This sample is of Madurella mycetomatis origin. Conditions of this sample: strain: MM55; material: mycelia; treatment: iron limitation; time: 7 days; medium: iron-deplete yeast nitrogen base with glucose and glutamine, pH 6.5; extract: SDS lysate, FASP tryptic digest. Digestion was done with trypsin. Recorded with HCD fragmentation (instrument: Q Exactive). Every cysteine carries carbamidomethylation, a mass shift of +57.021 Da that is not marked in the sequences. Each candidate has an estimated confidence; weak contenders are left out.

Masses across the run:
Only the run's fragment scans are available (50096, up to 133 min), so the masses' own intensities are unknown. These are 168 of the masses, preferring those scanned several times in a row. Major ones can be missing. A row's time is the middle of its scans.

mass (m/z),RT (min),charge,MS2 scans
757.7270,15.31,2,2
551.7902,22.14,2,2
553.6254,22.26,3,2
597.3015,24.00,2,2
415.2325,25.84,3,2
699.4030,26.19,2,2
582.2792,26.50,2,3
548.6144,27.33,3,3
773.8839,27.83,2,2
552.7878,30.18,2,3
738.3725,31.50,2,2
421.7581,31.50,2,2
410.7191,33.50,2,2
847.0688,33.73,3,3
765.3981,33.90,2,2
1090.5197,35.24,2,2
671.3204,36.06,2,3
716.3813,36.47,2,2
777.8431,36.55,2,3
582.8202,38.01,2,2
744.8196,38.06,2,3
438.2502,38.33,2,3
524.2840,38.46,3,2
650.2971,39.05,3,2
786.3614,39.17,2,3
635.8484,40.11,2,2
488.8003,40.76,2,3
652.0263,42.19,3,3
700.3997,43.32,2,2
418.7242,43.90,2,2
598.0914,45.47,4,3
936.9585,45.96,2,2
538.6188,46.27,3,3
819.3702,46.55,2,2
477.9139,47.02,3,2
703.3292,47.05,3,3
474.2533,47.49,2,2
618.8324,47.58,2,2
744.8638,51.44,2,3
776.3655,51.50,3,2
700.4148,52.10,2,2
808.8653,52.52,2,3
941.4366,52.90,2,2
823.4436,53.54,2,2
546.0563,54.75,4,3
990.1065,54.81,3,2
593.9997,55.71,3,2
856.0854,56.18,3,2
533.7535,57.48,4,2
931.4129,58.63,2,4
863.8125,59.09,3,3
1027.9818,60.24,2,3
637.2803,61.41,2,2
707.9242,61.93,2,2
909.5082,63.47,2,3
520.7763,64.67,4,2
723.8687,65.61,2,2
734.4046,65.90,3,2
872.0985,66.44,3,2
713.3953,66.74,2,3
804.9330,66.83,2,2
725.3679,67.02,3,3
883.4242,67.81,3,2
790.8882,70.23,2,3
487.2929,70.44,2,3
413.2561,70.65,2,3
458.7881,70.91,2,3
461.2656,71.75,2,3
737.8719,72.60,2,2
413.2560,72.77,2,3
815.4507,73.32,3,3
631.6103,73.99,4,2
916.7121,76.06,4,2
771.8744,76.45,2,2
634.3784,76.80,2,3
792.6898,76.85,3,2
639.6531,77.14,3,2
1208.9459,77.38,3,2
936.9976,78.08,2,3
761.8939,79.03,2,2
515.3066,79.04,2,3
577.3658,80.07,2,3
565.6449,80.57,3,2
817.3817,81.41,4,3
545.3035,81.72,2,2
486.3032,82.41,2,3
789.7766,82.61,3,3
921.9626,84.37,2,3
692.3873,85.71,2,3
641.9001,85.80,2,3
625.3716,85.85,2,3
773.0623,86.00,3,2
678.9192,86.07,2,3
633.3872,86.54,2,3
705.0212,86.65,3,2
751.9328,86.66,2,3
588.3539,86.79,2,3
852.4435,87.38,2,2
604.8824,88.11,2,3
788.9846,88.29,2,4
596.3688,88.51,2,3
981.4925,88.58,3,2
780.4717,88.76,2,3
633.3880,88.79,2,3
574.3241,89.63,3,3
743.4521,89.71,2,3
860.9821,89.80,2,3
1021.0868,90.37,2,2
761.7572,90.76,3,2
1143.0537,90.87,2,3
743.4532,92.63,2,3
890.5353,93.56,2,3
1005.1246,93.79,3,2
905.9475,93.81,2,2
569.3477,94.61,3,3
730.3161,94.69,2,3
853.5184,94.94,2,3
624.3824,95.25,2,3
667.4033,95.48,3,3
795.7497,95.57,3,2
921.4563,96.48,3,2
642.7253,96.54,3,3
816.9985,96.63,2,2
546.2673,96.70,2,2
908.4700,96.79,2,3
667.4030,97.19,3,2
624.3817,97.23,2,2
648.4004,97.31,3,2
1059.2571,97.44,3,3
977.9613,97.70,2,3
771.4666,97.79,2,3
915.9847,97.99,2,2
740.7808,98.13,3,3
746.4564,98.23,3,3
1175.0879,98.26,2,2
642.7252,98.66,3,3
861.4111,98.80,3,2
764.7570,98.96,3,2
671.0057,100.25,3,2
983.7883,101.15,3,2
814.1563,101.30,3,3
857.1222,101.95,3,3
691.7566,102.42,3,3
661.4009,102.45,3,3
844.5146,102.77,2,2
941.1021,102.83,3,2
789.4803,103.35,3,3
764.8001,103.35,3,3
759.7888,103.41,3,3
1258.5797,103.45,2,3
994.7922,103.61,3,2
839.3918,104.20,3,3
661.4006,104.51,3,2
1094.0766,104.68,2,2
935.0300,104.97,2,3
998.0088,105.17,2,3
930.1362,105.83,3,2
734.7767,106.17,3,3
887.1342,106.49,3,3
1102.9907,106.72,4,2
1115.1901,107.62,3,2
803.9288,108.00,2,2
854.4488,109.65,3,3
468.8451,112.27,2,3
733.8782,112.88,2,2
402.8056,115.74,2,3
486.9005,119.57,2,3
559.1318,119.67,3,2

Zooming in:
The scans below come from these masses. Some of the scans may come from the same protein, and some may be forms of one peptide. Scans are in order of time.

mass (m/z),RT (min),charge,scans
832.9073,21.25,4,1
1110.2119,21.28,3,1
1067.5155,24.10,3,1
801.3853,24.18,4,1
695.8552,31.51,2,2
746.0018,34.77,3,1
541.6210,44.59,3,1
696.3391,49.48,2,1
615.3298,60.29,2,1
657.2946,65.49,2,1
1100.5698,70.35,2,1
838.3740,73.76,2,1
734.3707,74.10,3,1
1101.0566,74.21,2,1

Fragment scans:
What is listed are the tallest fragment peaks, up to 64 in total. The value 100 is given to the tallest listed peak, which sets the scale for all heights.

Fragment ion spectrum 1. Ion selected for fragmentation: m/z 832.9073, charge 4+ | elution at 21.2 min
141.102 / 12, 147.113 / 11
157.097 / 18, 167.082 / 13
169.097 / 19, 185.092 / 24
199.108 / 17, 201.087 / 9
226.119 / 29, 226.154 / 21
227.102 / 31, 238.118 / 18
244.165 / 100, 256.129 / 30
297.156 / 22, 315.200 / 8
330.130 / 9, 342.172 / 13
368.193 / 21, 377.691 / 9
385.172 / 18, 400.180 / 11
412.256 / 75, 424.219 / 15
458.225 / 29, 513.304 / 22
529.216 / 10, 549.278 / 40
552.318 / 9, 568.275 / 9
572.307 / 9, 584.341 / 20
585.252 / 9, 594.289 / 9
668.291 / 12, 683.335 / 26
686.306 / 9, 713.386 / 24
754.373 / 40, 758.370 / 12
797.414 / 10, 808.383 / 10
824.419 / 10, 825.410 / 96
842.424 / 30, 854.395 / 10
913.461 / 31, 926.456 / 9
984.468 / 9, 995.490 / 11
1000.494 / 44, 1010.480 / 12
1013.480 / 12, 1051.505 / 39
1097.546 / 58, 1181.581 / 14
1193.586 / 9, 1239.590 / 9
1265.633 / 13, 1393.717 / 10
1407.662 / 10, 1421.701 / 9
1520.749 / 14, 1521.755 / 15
Leading candidate: KEAEPQAAPEPSSQETKPASPAPSAEEATPAPK
Confidence: 0.99
Fragment ions: 147.113 -> y1+, 244.165 -> y2+, 315.200 -> y3+, 412.256 -> y4+, 513.304 -> y5+, 584.341 -> y6+, 713.386 -> y7+, 842.424 -> y8+, 913.461 -> y9+, 1000.494 -> y10+, 1097.546 -> y11+, 549.278 -> y11++, 1265.633 -> y13+, 1520.749 -> y16+, 458.225 -> b4+, 683.335 -> b6+, 342.172 -> b6++, 754.373 -> b7+, 377.691 -> b7++, 825.410 -> b8+, 1051.505 -> b10+, 226.154 -> y2-H2O+, 824.419 -> y8-H2O+, 995.490 -> y20-NH3++, 808.383 -> b8-NH3+, 797.414 -> a8+, 141.102 -> internal-AP-CO, 157.097 -> internal-PS-CO, 167.082 -> internal-PS-H2O, 169.097 -> internal-AP, 185.092 -> internal-PS, 199.108 -> internal-TP, 201.087 -> internal-EA, 226.119 -> internal-PQ, 227.102 -> internal-EP, 238.118 -> internal-PAS-H2O, 256.129 -> internal-PAS, 297.156 -> internal-PQA, 330.130 -> internal-EAE, 368.193 -> internal-PQAA, 385.172 -> internal-PSAE, 400.180 -> internal-PSSQ, 424.219 -> internal-PASPA, 585.252 -> internal-PSAEEA, 594.289 -> internal-PQAAPE, 1521.755 -> y16+ isotope

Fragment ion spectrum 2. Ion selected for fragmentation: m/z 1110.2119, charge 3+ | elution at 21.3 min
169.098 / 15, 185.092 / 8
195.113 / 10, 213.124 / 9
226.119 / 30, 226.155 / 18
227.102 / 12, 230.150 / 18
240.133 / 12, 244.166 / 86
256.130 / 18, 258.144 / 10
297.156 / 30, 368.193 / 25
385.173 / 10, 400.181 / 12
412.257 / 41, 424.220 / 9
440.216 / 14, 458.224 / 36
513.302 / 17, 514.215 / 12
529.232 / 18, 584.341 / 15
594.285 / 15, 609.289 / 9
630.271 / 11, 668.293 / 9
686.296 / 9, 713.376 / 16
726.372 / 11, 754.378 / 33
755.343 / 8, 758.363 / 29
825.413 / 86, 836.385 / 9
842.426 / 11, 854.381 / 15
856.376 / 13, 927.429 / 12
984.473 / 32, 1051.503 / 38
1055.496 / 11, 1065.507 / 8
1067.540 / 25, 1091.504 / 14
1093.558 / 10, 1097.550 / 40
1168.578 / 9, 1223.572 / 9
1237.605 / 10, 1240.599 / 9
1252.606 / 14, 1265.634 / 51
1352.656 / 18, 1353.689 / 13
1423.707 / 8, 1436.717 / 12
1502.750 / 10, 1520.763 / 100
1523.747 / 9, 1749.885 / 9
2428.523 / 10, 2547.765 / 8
The same neutral mass as scan 1, in a different charge state and at about the same time. The peaks in common include that scan's y4+, y5+, y6+, y7+, y8+, y11+, y13+ and y16+.
Leading candidate: KEAEPQAAPEPSSQETKPASPAPSAEEATPAPK
Confidence: 0.99
Fragment ions: 244.166 -> y2+, 412.257 -> y4+, 513.302 -> y5+, 584.341 -> y6+, 713.376 -> y7+, 842.426 -> y8+, 1097.550 -> y11+, 1168.578 -> y12+, 1265.634 -> y13+, 1352.656 -> y14+, 1423.707 -> y15+, 1520.763 -> y16+, 1749.885 -> y18+, 1252.606 -> y25++, 258.144 -> b2+, 458.224 -> b4+, 754.378 -> b7+, 825.413 -> b8+, 1051.503 -> b10+, 226.155 -> y2-H2O+, 1502.750 -> y16-H2O+, 240.133 -> b2-H2O+, 440.216 -> b4-H2O+, 609.289 -> b12-H2O++, 230.150 -> a2+, 169.098 -> internal-AP, 185.092 -> internal-PS, 226.119 -> internal-PQ, 227.102 -> internal-EP, 256.130 -> internal-PAS, 297.156 -> internal-PQA, 368.193 -> internal-PQAA, 385.173 -> internal-PSAE, 400.181 -> internal-PSSQ, 424.220 -> internal-PASPA, 514.215 -> internal-PSAEE, 594.285 -> internal-PQAAPE, 630.271 -> internal-PSSQET

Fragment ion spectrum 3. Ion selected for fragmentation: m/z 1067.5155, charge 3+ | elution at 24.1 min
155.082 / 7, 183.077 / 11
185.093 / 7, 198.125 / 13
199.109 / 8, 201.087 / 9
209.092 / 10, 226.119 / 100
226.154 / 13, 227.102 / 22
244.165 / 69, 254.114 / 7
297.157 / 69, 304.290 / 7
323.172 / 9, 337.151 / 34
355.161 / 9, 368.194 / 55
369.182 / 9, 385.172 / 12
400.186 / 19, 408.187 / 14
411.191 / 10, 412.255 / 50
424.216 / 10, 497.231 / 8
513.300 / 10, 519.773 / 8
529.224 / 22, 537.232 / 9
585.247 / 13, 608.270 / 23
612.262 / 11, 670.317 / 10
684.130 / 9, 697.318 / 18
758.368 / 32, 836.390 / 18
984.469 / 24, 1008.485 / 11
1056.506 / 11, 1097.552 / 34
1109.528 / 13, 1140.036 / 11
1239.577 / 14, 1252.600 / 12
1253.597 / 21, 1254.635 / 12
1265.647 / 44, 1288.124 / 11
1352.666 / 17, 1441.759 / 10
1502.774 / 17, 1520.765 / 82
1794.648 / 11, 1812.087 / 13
Relative to scan 1, the neutral mass is about 128.08 Da lighter. The peaks in common include that scan's y2+, y4+, y5+, y11+, y13+ and y16+. Shifted by that mass: that scan's b8+ to 697.318 (b7+ here).
Leading candidate: EAEPQAAPEPSSQETKPASPAPSAEEATPAPK
Confidence: 0.90
Fragment ions: 244.165 -> y2+, 412.255 -> y4+, 513.300 -> y5+, 1097.552 -> y11+, 1265.647 -> y13+, 1352.666 -> y14+, 1520.765 -> y16+, 1252.600 -> y25++, 1288.124 -> y26++, 201.087 -> b2+, 697.318 -> b7+, 226.154 -> y2-H2O+, 1502.774 -> y16-H2O+, 183.077 -> b2-H2O+, 537.232 -> b5-H2O+, 608.270 -> b6-H2O+, 297.157 -> internal-PQA, 337.151 -> internal-EPQ-H2O, 355.161 -> internal-EPQ, 368.194 -> internal-PQAA, 385.172 -> internal-PSAE, 424.216 -> internal-PASPA, 529.224 -> internal-PSSQE, 585.247 -> internal-PSAEEA

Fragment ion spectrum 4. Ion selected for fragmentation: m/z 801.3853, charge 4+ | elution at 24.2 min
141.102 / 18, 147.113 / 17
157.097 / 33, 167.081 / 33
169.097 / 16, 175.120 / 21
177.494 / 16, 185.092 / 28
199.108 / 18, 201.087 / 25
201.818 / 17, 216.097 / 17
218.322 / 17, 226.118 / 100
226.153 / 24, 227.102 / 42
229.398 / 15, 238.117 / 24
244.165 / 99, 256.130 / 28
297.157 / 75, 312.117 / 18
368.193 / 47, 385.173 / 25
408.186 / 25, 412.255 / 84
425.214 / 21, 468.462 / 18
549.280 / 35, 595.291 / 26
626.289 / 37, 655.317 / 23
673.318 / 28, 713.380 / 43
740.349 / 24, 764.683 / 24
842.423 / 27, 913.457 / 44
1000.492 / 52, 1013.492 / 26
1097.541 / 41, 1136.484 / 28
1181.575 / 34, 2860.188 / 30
Leading candidate: EAEPQAAPEPSSQETKPASPAPSAEEATPAPK picked at isotope +2
Confidence: 0.80
Could also be: EAEPQAAPEPSSQ(+0.98)ETKPASPAPSAEEATPAPK picked at isotope +1 - 0.05
A deamidated peptide is hard to tell from a heavier isotope of the unmodified one.
Fragment ions (best match): 147.113 -> y1+, 244.165 -> y2+, 412.255 -> y4+, 713.380 -> y7+, 842.423 -> y8+, 913.457 -> y9+, 1000.492 -> y10+, 1097.541 -> y11+, 549.280 -> y11++, 201.087 -> b2+, 226.153 -> y2-H2O+, 312.117 -> b3-H2O+, 238.117 -> internal-PAS-H2O, 256.130 -> internal-PAS, 297.157 -> internal-PQA, 368.193 -> internal-PQAA, 385.173 -> internal-PSAE

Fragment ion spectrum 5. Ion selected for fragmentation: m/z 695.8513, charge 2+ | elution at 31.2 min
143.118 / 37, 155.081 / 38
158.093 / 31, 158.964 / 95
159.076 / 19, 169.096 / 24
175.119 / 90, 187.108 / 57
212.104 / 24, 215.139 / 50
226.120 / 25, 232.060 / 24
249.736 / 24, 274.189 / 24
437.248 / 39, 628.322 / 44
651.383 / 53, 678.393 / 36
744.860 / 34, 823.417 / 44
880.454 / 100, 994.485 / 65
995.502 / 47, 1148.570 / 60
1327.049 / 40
Leading candidate: IEGPNGGDTIVYR
Confidence: 0.99
Fragment ions: 175.119 -> y1+, 437.248 -> y3+, 651.383 -> y5+, 880.454 -> y8+, 1148.570 -> y11+, 158.093 -> y1-NH3+, 215.139 -> a2+, 155.081 -> internal-GP, 212.104 -> internal-PN

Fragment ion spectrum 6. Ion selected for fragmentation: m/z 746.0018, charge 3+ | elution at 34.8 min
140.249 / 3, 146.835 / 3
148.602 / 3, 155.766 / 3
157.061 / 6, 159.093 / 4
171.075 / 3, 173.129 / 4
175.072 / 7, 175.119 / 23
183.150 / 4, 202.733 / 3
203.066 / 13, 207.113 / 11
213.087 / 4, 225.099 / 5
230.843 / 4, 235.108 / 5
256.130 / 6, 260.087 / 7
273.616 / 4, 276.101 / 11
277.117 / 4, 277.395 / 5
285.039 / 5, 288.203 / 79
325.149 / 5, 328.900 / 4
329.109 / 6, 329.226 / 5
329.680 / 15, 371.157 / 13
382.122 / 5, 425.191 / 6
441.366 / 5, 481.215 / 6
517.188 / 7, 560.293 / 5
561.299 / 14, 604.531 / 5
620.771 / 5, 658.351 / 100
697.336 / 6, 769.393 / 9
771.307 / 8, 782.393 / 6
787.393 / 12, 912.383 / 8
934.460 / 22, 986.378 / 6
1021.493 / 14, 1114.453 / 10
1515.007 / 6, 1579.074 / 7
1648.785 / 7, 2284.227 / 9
Leading candidate: SDGSTWHSAGQTSFEPGTDIR
Confidence: 0.99
Fragment ions: 175.119 -> y1+, 288.203 -> y2+, 561.299 -> y5+, 658.351 -> y6+, 329.680 -> y6++, 787.393 -> y7+, 934.460 -> y8+, 1021.493 -> y9+, 203.066 -> b2+, 260.087 -> b3+, 771.307 -> b7+, 1114.453 -> b11+, 329.109 -> b4-H2O+, 175.072 -> a2+, 207.113 -> internal-SF-CO, 225.099 -> internal-HS, 235.108 -> internal-SF, 256.130 -> internal-PGT, 277.117 -> internal-FE, 371.157 -> internal-PGTD, 425.191 -> internal-TWH, 159.093 -> imm W

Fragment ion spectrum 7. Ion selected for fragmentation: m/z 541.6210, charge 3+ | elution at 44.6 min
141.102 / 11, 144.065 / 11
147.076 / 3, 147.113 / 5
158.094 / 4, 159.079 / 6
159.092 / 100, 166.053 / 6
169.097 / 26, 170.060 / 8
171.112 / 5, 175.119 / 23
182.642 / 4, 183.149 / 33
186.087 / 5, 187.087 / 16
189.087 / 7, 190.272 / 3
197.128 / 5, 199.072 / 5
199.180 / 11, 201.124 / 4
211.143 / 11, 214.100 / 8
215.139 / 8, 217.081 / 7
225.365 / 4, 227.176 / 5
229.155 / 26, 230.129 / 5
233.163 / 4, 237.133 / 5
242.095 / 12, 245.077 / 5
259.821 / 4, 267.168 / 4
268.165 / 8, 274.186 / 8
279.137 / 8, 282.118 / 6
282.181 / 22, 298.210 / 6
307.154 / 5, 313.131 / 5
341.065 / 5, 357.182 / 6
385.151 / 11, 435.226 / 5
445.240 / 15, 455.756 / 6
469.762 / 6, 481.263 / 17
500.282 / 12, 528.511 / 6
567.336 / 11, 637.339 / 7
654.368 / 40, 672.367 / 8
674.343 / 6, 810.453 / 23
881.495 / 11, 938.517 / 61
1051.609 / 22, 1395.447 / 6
Leading candidate: DTWAPLGAGVSGHVVR picked at isotope +1
Confidence: 0.99
Fragment ions: 175.119 -> y1+, 274.186 -> y2+, 567.336 -> y5+, 654.368 -> y6+, 810.453 -> y8+, 881.495 -> y9+, 938.517 -> y10+, 469.762 -> y10++, 1051.609 -> y11+, 217.081 -> b2+, 158.094 -> y1-NH3+, 637.339 -> y6-NH3+, 199.072 -> b2-H2O+, 385.151 -> b3-H2O+, 189.087 -> a2+, 141.102 -> internal-AP-CO, 169.097 -> internal-AP, 171.112 -> internal-LG, 183.149 -> internal-PL-CO, 186.087 -> internal-GAG, 211.143 -> internal-PL, 237.133 -> internal-HV, 268.165 -> internal-PLG, 282.118 -> internal-SGH, 282.181 -> internal-APL, 159.092 -> imm W

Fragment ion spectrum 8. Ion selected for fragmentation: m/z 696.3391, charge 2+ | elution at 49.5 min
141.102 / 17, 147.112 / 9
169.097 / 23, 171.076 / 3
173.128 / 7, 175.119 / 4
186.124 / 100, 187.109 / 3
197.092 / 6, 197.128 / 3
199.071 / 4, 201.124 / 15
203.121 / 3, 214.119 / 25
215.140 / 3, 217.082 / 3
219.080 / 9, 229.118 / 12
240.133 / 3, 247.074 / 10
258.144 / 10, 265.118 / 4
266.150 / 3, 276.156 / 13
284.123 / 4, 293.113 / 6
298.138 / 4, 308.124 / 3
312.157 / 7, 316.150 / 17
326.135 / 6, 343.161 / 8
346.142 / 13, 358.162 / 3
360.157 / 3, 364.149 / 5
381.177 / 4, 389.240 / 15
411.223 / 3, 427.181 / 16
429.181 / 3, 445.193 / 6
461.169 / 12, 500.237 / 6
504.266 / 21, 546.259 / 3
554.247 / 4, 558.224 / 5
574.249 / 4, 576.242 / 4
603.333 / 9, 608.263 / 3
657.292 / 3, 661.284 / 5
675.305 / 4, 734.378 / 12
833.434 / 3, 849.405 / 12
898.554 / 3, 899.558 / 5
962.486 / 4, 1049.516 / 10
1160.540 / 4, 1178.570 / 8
Leading candidate: NVESLDMVDIEK
Confidence: 0.99
Fragment ions: 147.112 -> y1+, 276.156 -> y2+, 389.240 -> y3+, 504.266 -> y4+, 603.333 -> y5+, 734.378 -> y6+, 849.405 -> y7+, 962.486 -> y8+, 1049.516 -> y9+, 1178.570 -> y10+, 214.119 -> b2+, 343.161 -> b3+, 258.144 -> y2-H2O+, 1160.540 -> y10-H2O+, 197.092 -> b2-NH3+, 326.135 -> b3-NH3+, 186.124 -> a2+, 173.128 -> internal-SL-CO, 199.071 -> internal-ES-H2O, 201.124 -> internal-SL, 217.082 -> internal-ES, 219.080 -> internal-DM-CO, 229.118 -> internal-VE, 247.074 -> internal-DM, 298.138 -> internal-VES-H2O, 316.150 -> internal-VES, 346.142 -> internal-DMV, 358.162 -> internal-DIE, 360.157 -> internal-LDM, 445.193 -> internal-ESLD, 461.169 -> internal-DMVD

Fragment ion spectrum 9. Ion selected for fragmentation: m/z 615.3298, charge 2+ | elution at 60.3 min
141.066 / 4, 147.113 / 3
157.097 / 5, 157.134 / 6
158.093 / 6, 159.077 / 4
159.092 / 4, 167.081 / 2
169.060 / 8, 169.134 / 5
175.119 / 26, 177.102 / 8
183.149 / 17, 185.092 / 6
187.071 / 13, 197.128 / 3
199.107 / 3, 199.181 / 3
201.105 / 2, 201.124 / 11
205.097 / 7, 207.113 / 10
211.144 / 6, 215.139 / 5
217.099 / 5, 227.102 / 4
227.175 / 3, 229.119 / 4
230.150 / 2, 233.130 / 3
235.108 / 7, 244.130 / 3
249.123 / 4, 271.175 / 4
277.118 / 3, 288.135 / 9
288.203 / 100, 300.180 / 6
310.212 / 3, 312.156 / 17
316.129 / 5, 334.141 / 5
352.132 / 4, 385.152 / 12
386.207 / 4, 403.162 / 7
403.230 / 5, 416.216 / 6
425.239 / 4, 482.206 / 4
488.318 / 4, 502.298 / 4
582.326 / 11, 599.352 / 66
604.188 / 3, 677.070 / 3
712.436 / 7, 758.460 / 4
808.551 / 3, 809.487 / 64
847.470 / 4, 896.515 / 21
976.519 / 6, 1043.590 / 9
Leading candidate: EGFSPLPVDIR
Confidence: 0.99
Fragment ions: 175.119 -> y1+, 288.203 -> y2+, 403.230 -> y3+, 502.298 -> y4+, 599.352 -> y5+, 300.180 -> y5++, 712.436 -> y6+, 809.487 -> y7+, 896.515 -> y8+, 1043.590 -> y9+, 187.071 -> b2+, 334.141 -> b3+, 158.093 -> y1-NH3+, 271.175 -> y2-NH3+, 386.207 -> y3-NH3+, 582.326 -> y5-NH3+, 169.060 -> b2-H2O+, 316.129 -> b3-H2O+, 403.162 -> b4-H2O+, 159.077 -> a2+, 157.097 -> internal-SP-CO, 167.081 -> internal-SP-H2O, 169.134 -> internal-PV-CO, 177.102 -> internal-GF-CO, 183.149 -> internal-PL-CO, 185.092 -> internal-SP, 197.128 -> internal-PV, 201.124 -> internal-DI-CO, 205.097 -> internal-GF, 207.113 -> internal-FS-CO, 211.144 -> internal-PL, 217.099 -> internal-FS-H2O, 229.119 -> internal-DI, 235.108 -> internal-FS, 310.212 -> internal-LPV, 312.156 -> internal-PVD, 425.239 -> internal-LPVD

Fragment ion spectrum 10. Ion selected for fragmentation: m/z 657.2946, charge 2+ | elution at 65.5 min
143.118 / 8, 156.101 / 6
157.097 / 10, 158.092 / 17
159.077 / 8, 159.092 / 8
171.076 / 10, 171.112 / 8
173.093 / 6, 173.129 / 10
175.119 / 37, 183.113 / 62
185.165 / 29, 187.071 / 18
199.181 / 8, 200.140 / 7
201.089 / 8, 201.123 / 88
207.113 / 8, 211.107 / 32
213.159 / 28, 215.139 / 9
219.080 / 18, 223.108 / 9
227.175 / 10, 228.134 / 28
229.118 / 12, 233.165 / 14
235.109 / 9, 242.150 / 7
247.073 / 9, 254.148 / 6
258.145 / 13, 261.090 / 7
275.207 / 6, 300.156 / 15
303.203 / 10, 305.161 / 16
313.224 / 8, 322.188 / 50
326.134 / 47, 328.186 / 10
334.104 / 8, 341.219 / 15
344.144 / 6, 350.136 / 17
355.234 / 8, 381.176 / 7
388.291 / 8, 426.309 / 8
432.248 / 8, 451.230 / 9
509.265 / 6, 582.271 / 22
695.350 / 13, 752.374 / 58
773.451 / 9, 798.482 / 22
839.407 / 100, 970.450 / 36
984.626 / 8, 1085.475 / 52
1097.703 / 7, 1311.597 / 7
Leading candidate: EVDMSGLMEFR
Confidence: 0.99
Fragment ions: 175.119 -> y1+, 322.188 -> y2+, 451.230 -> y3+, 582.271 -> y4+, 695.350 -> y5+, 752.374 -> y6+, 839.407 -> y7+, 970.450 -> y8+, 1085.475 -> y9+, 229.118 -> b2+, 344.144 -> b3+, 158.092 -> y1-NH3+, 305.161 -> y2-NH3+, 211.107 -> b2-H2O+, 326.134 -> b3-H2O+, 201.123 -> a2+, 143.118 -> internal-GL-CO, 171.112 -> internal-GL, 219.080 -> internal-MS, 247.073 -> internal-DM, 258.145 -> internal-SGL, 261.090 -> internal-ME, 334.104 -> internal-DMS

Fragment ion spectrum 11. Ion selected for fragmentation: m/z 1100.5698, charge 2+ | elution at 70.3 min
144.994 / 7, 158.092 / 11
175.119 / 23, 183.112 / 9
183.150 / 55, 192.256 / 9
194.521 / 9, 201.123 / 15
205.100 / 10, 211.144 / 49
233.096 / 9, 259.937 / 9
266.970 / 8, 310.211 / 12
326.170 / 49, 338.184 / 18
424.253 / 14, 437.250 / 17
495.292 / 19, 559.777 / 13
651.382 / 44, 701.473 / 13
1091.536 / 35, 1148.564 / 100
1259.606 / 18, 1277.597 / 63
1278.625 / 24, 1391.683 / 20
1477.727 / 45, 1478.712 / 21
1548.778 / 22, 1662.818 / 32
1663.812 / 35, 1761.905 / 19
Compared with scan 5, this peptide measures about 809.44 Da heavier. The peaks in common include that scan's y1+, y3+, y5+ and y11+.
Leading candidate: DLPIVNASIEGPNGGDTIVYR
Confidence: 0.99
Fragment ions: 175.119 -> y1+, 338.184 -> y2+, 437.250 -> y3+, 651.382 -> y5+, 1091.536 -> y10+, 1148.564 -> y11+, 1277.597 -> y12+, 1477.727 -> y14+, 1548.778 -> y15+, 1662.818 -> y16+, 1761.905 -> y17+, 326.170 -> b3+, 158.092 -> y1-NH3+, 1259.606 -> y12-H2O+, 201.123 -> a2+, 183.150 -> internal-LP-CO, 211.144 -> internal-LP, 310.211 -> internal-PIV, 424.253 -> internal-PIVN, 495.292 -> internal-PIVNA, 1663.812 -> y16+ isotope

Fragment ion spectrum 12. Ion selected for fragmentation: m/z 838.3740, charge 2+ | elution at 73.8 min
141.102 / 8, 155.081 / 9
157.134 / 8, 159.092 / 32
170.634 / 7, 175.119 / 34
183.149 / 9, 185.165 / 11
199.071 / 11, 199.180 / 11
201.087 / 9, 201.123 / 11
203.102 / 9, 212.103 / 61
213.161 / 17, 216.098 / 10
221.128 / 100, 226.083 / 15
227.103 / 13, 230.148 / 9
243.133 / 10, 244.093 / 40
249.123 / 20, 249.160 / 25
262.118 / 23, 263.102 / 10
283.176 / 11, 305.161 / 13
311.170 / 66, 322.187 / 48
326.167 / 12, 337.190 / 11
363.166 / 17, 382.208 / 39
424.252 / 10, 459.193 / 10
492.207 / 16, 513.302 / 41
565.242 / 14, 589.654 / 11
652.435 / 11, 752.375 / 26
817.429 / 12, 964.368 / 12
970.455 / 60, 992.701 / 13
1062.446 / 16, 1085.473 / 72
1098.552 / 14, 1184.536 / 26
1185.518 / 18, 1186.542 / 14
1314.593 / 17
Relative to scan 10, this peptide measures about 362.16 Da heavier. The peaks in common include that scan's y1+, y2+, y6+, y8+ and y9+.
Leading candidate: TFNEVDMSGLMEFR
Confidence: 0.99
Fragment ions: 175.119 -> y1+, 322.187 -> y2+, 752.375 -> y6+, 970.455 -> y8+, 1085.473 -> y9+, 1184.536 -> y10+, 249.123 -> b2+, 363.166 -> b3+, 492.207 -> b4+, 305.161 -> y2-NH3+, 565.242 -> y4-NH3+, 964.368 -> b9-NH3+, 221.128 -> a2+

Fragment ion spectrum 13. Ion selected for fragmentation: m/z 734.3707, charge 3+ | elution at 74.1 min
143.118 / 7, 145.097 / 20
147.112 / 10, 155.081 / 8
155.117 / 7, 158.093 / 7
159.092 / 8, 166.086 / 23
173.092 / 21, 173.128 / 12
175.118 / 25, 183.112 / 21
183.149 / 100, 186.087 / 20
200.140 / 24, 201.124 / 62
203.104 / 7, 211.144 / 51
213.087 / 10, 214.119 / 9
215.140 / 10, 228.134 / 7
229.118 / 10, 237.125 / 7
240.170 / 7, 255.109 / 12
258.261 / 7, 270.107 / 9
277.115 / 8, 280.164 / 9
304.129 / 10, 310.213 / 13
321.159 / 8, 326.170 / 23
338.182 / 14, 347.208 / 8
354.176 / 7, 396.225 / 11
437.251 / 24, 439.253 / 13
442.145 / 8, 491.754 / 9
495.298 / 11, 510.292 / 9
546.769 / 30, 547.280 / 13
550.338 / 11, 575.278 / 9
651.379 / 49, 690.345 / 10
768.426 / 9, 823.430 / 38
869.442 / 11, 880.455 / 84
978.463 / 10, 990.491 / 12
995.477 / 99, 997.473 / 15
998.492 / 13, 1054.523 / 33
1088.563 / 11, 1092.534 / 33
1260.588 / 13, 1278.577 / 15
Against scan 11, this peptide measures about 0.97 Da heavier. The peaks in common include scan 11's b3+, y1+, y2+, y3+ and y5+. Moved by the same mass: scan 11's y12+ to 1278.577.
Leading candidate: DLPIVNASIEGPN(+0.98)GGDTIVYR
Confidence: 0.99
Fragment ions: 175.118 -> y1+, 338.182 -> y2+, 437.251 -> y3+, 550.338 -> y4+, 651.379 -> y5+, 823.430 -> y7+, 880.455 -> y8+, 995.477 -> y9+, 1092.534 -> y10+, 546.769 -> y10++, 575.278 -> y11++, 1278.577 -> y12+, 229.118 -> b2+, 326.170 -> b3+, 439.253 -> b4+, 158.093 -> y1-NH3+, 321.159 -> y2-NH3+, 978.463 -> y9-NH3+, 1260.588 -> y12-H2O+, 201.124 -> a2+, 155.081 -> internal-GP, 183.149 -> internal-LP-CO, 186.087 -> internal-NA, 211.144 -> internal-LP, 213.087 -> internal-PN(+0.98), 214.119 -> internal-VN, 215.140 -> internal-TI, 270.107 -> internal-GPN(+0.98), 310.213 -> internal-PIV

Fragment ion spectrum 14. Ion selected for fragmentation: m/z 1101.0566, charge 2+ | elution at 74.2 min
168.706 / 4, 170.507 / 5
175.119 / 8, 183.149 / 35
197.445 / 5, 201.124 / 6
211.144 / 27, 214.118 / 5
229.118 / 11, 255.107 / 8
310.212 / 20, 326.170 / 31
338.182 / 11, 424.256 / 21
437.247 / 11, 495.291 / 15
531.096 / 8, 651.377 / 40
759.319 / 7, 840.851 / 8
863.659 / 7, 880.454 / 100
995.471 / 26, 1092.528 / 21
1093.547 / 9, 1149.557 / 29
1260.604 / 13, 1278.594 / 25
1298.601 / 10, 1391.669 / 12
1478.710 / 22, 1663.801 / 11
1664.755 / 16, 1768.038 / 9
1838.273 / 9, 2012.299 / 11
Same neutral mass as scan 13, at another charge and at about the same time. Recurring here: that scan's y1+, y2+, y3+, y5+, y8+, y9+, y10+ and y12+.
Leading candidate: DLPIVNASIEGPN(+0.98)GGDTIVYR
Confidence: 0.99
Fragment ions: 175.119 -> y1+, 338.182 -> y2+, 437.247 -> y3+, 651.377 -> y5+, 880.454 -> y8+, 995.471 -> y9+, 1092.528 -> y10+, 1149.557 -> y11+, 1278.594 -> y12+, 1391.669 -> y13+, 1478.710 -> y14+, 1663.801 -> y16+, 229.118 -> b2+, 326.170 -> b3+, 1260.604 -> y12-H2O+, 201.124 -> a2+, 183.149 -> internal-LP-CO, 211.144 -> internal-LP, 214.118 -> internal-VN, 310.212 -> internal-PIV, 424.256 -> internal-PIVN, 495.291 -> internal-PIVNA

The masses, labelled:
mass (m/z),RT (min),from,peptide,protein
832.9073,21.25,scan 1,KEAEPQAAPEPSSQETKPASPAPSAEEATPAPK,dihydrolipoyllysine-residue succinyltransferase (A0A175VT17)
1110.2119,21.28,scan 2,KEAEPQAAPEPSSQETKPASPAPSAEEATPAPK,dihydrolipoyllysine-residue succinyltransferase (A0A175VT17)
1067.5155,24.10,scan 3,EAEPQAAPEPSSQETKPASPAPSAEEATPAPK,dihydrolipoyllysine-residue succinyltransferase (A0A175VT17)
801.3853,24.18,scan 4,EAEPQAAPEPSSQETKPASPAPSAEEATPAPK picked at isotope +2 (uncertain),dihydrolipoyllysine-residue succinyltransferase (A0A175VT17)
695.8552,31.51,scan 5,IEGPNGGDTIVYR,dihydrolipoyllysine-residue succinyltransferase (A0A175VT17)
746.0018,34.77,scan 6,SDGSTWHSAGQTSFEPGTDIR,Bud site selection protein RAX2 (A0A175W3Z0)
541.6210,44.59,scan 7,DTWAPLGAGVSGHVVR picked at isotope +1,Bud site selection protein RAX2 (A0A175W3Z0)
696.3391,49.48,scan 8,NVESLDMVDIEK,dihydrolipoyllysine-residue succinyltransferase (A0A175VT17)
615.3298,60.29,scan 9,EGFSPLPVDIR,Bud site selection protein RAX2 (A0A175W3Z0)
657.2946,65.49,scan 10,EVDMSGLMEFR,dihydrolipoyllysine-residue succinyltransferase (A0A175VT17)
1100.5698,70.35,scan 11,DLPIVNASIEGPNGGDTIVYR,dihydrolipoyllysine-residue succinyltransferase (A0A175VT17)
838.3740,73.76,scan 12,TFNEVDMSGLMEFR,dihydrolipoyllysine-residue succinyltransferase (A0A175VT17)
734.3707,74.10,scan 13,DLPIVNASIEGPN(+0.98)GGDTIVYR,dihydrolipoyllysine-residue succinyltransferase (A0A175VT17)
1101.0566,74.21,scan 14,DLPIVNASIEGPN(+0.98)GGDTIVYR,dihydrolipoyllysine-residue succinyltransferase (A0A175VT17)

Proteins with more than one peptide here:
- Scans 1, 2, 3, 4, 5, 8, 10, 11, 12, 13 and 14: 7 peptides of dihydrolipoyllysine-residue succinyltransferase (MMYC01_207308, A0A175VT17). These scans cover residues 140-172, 221-234, 265-285 and 307-318 of its 424 residues.
- Scans 6, 7 and 9: 3 peptides of Bud site selection protein RAX2 (MMYC01_206495, A0A175W3Z0). These scans cover residues 682-697, 796-806 and 1071-1091 of its 1245 residues.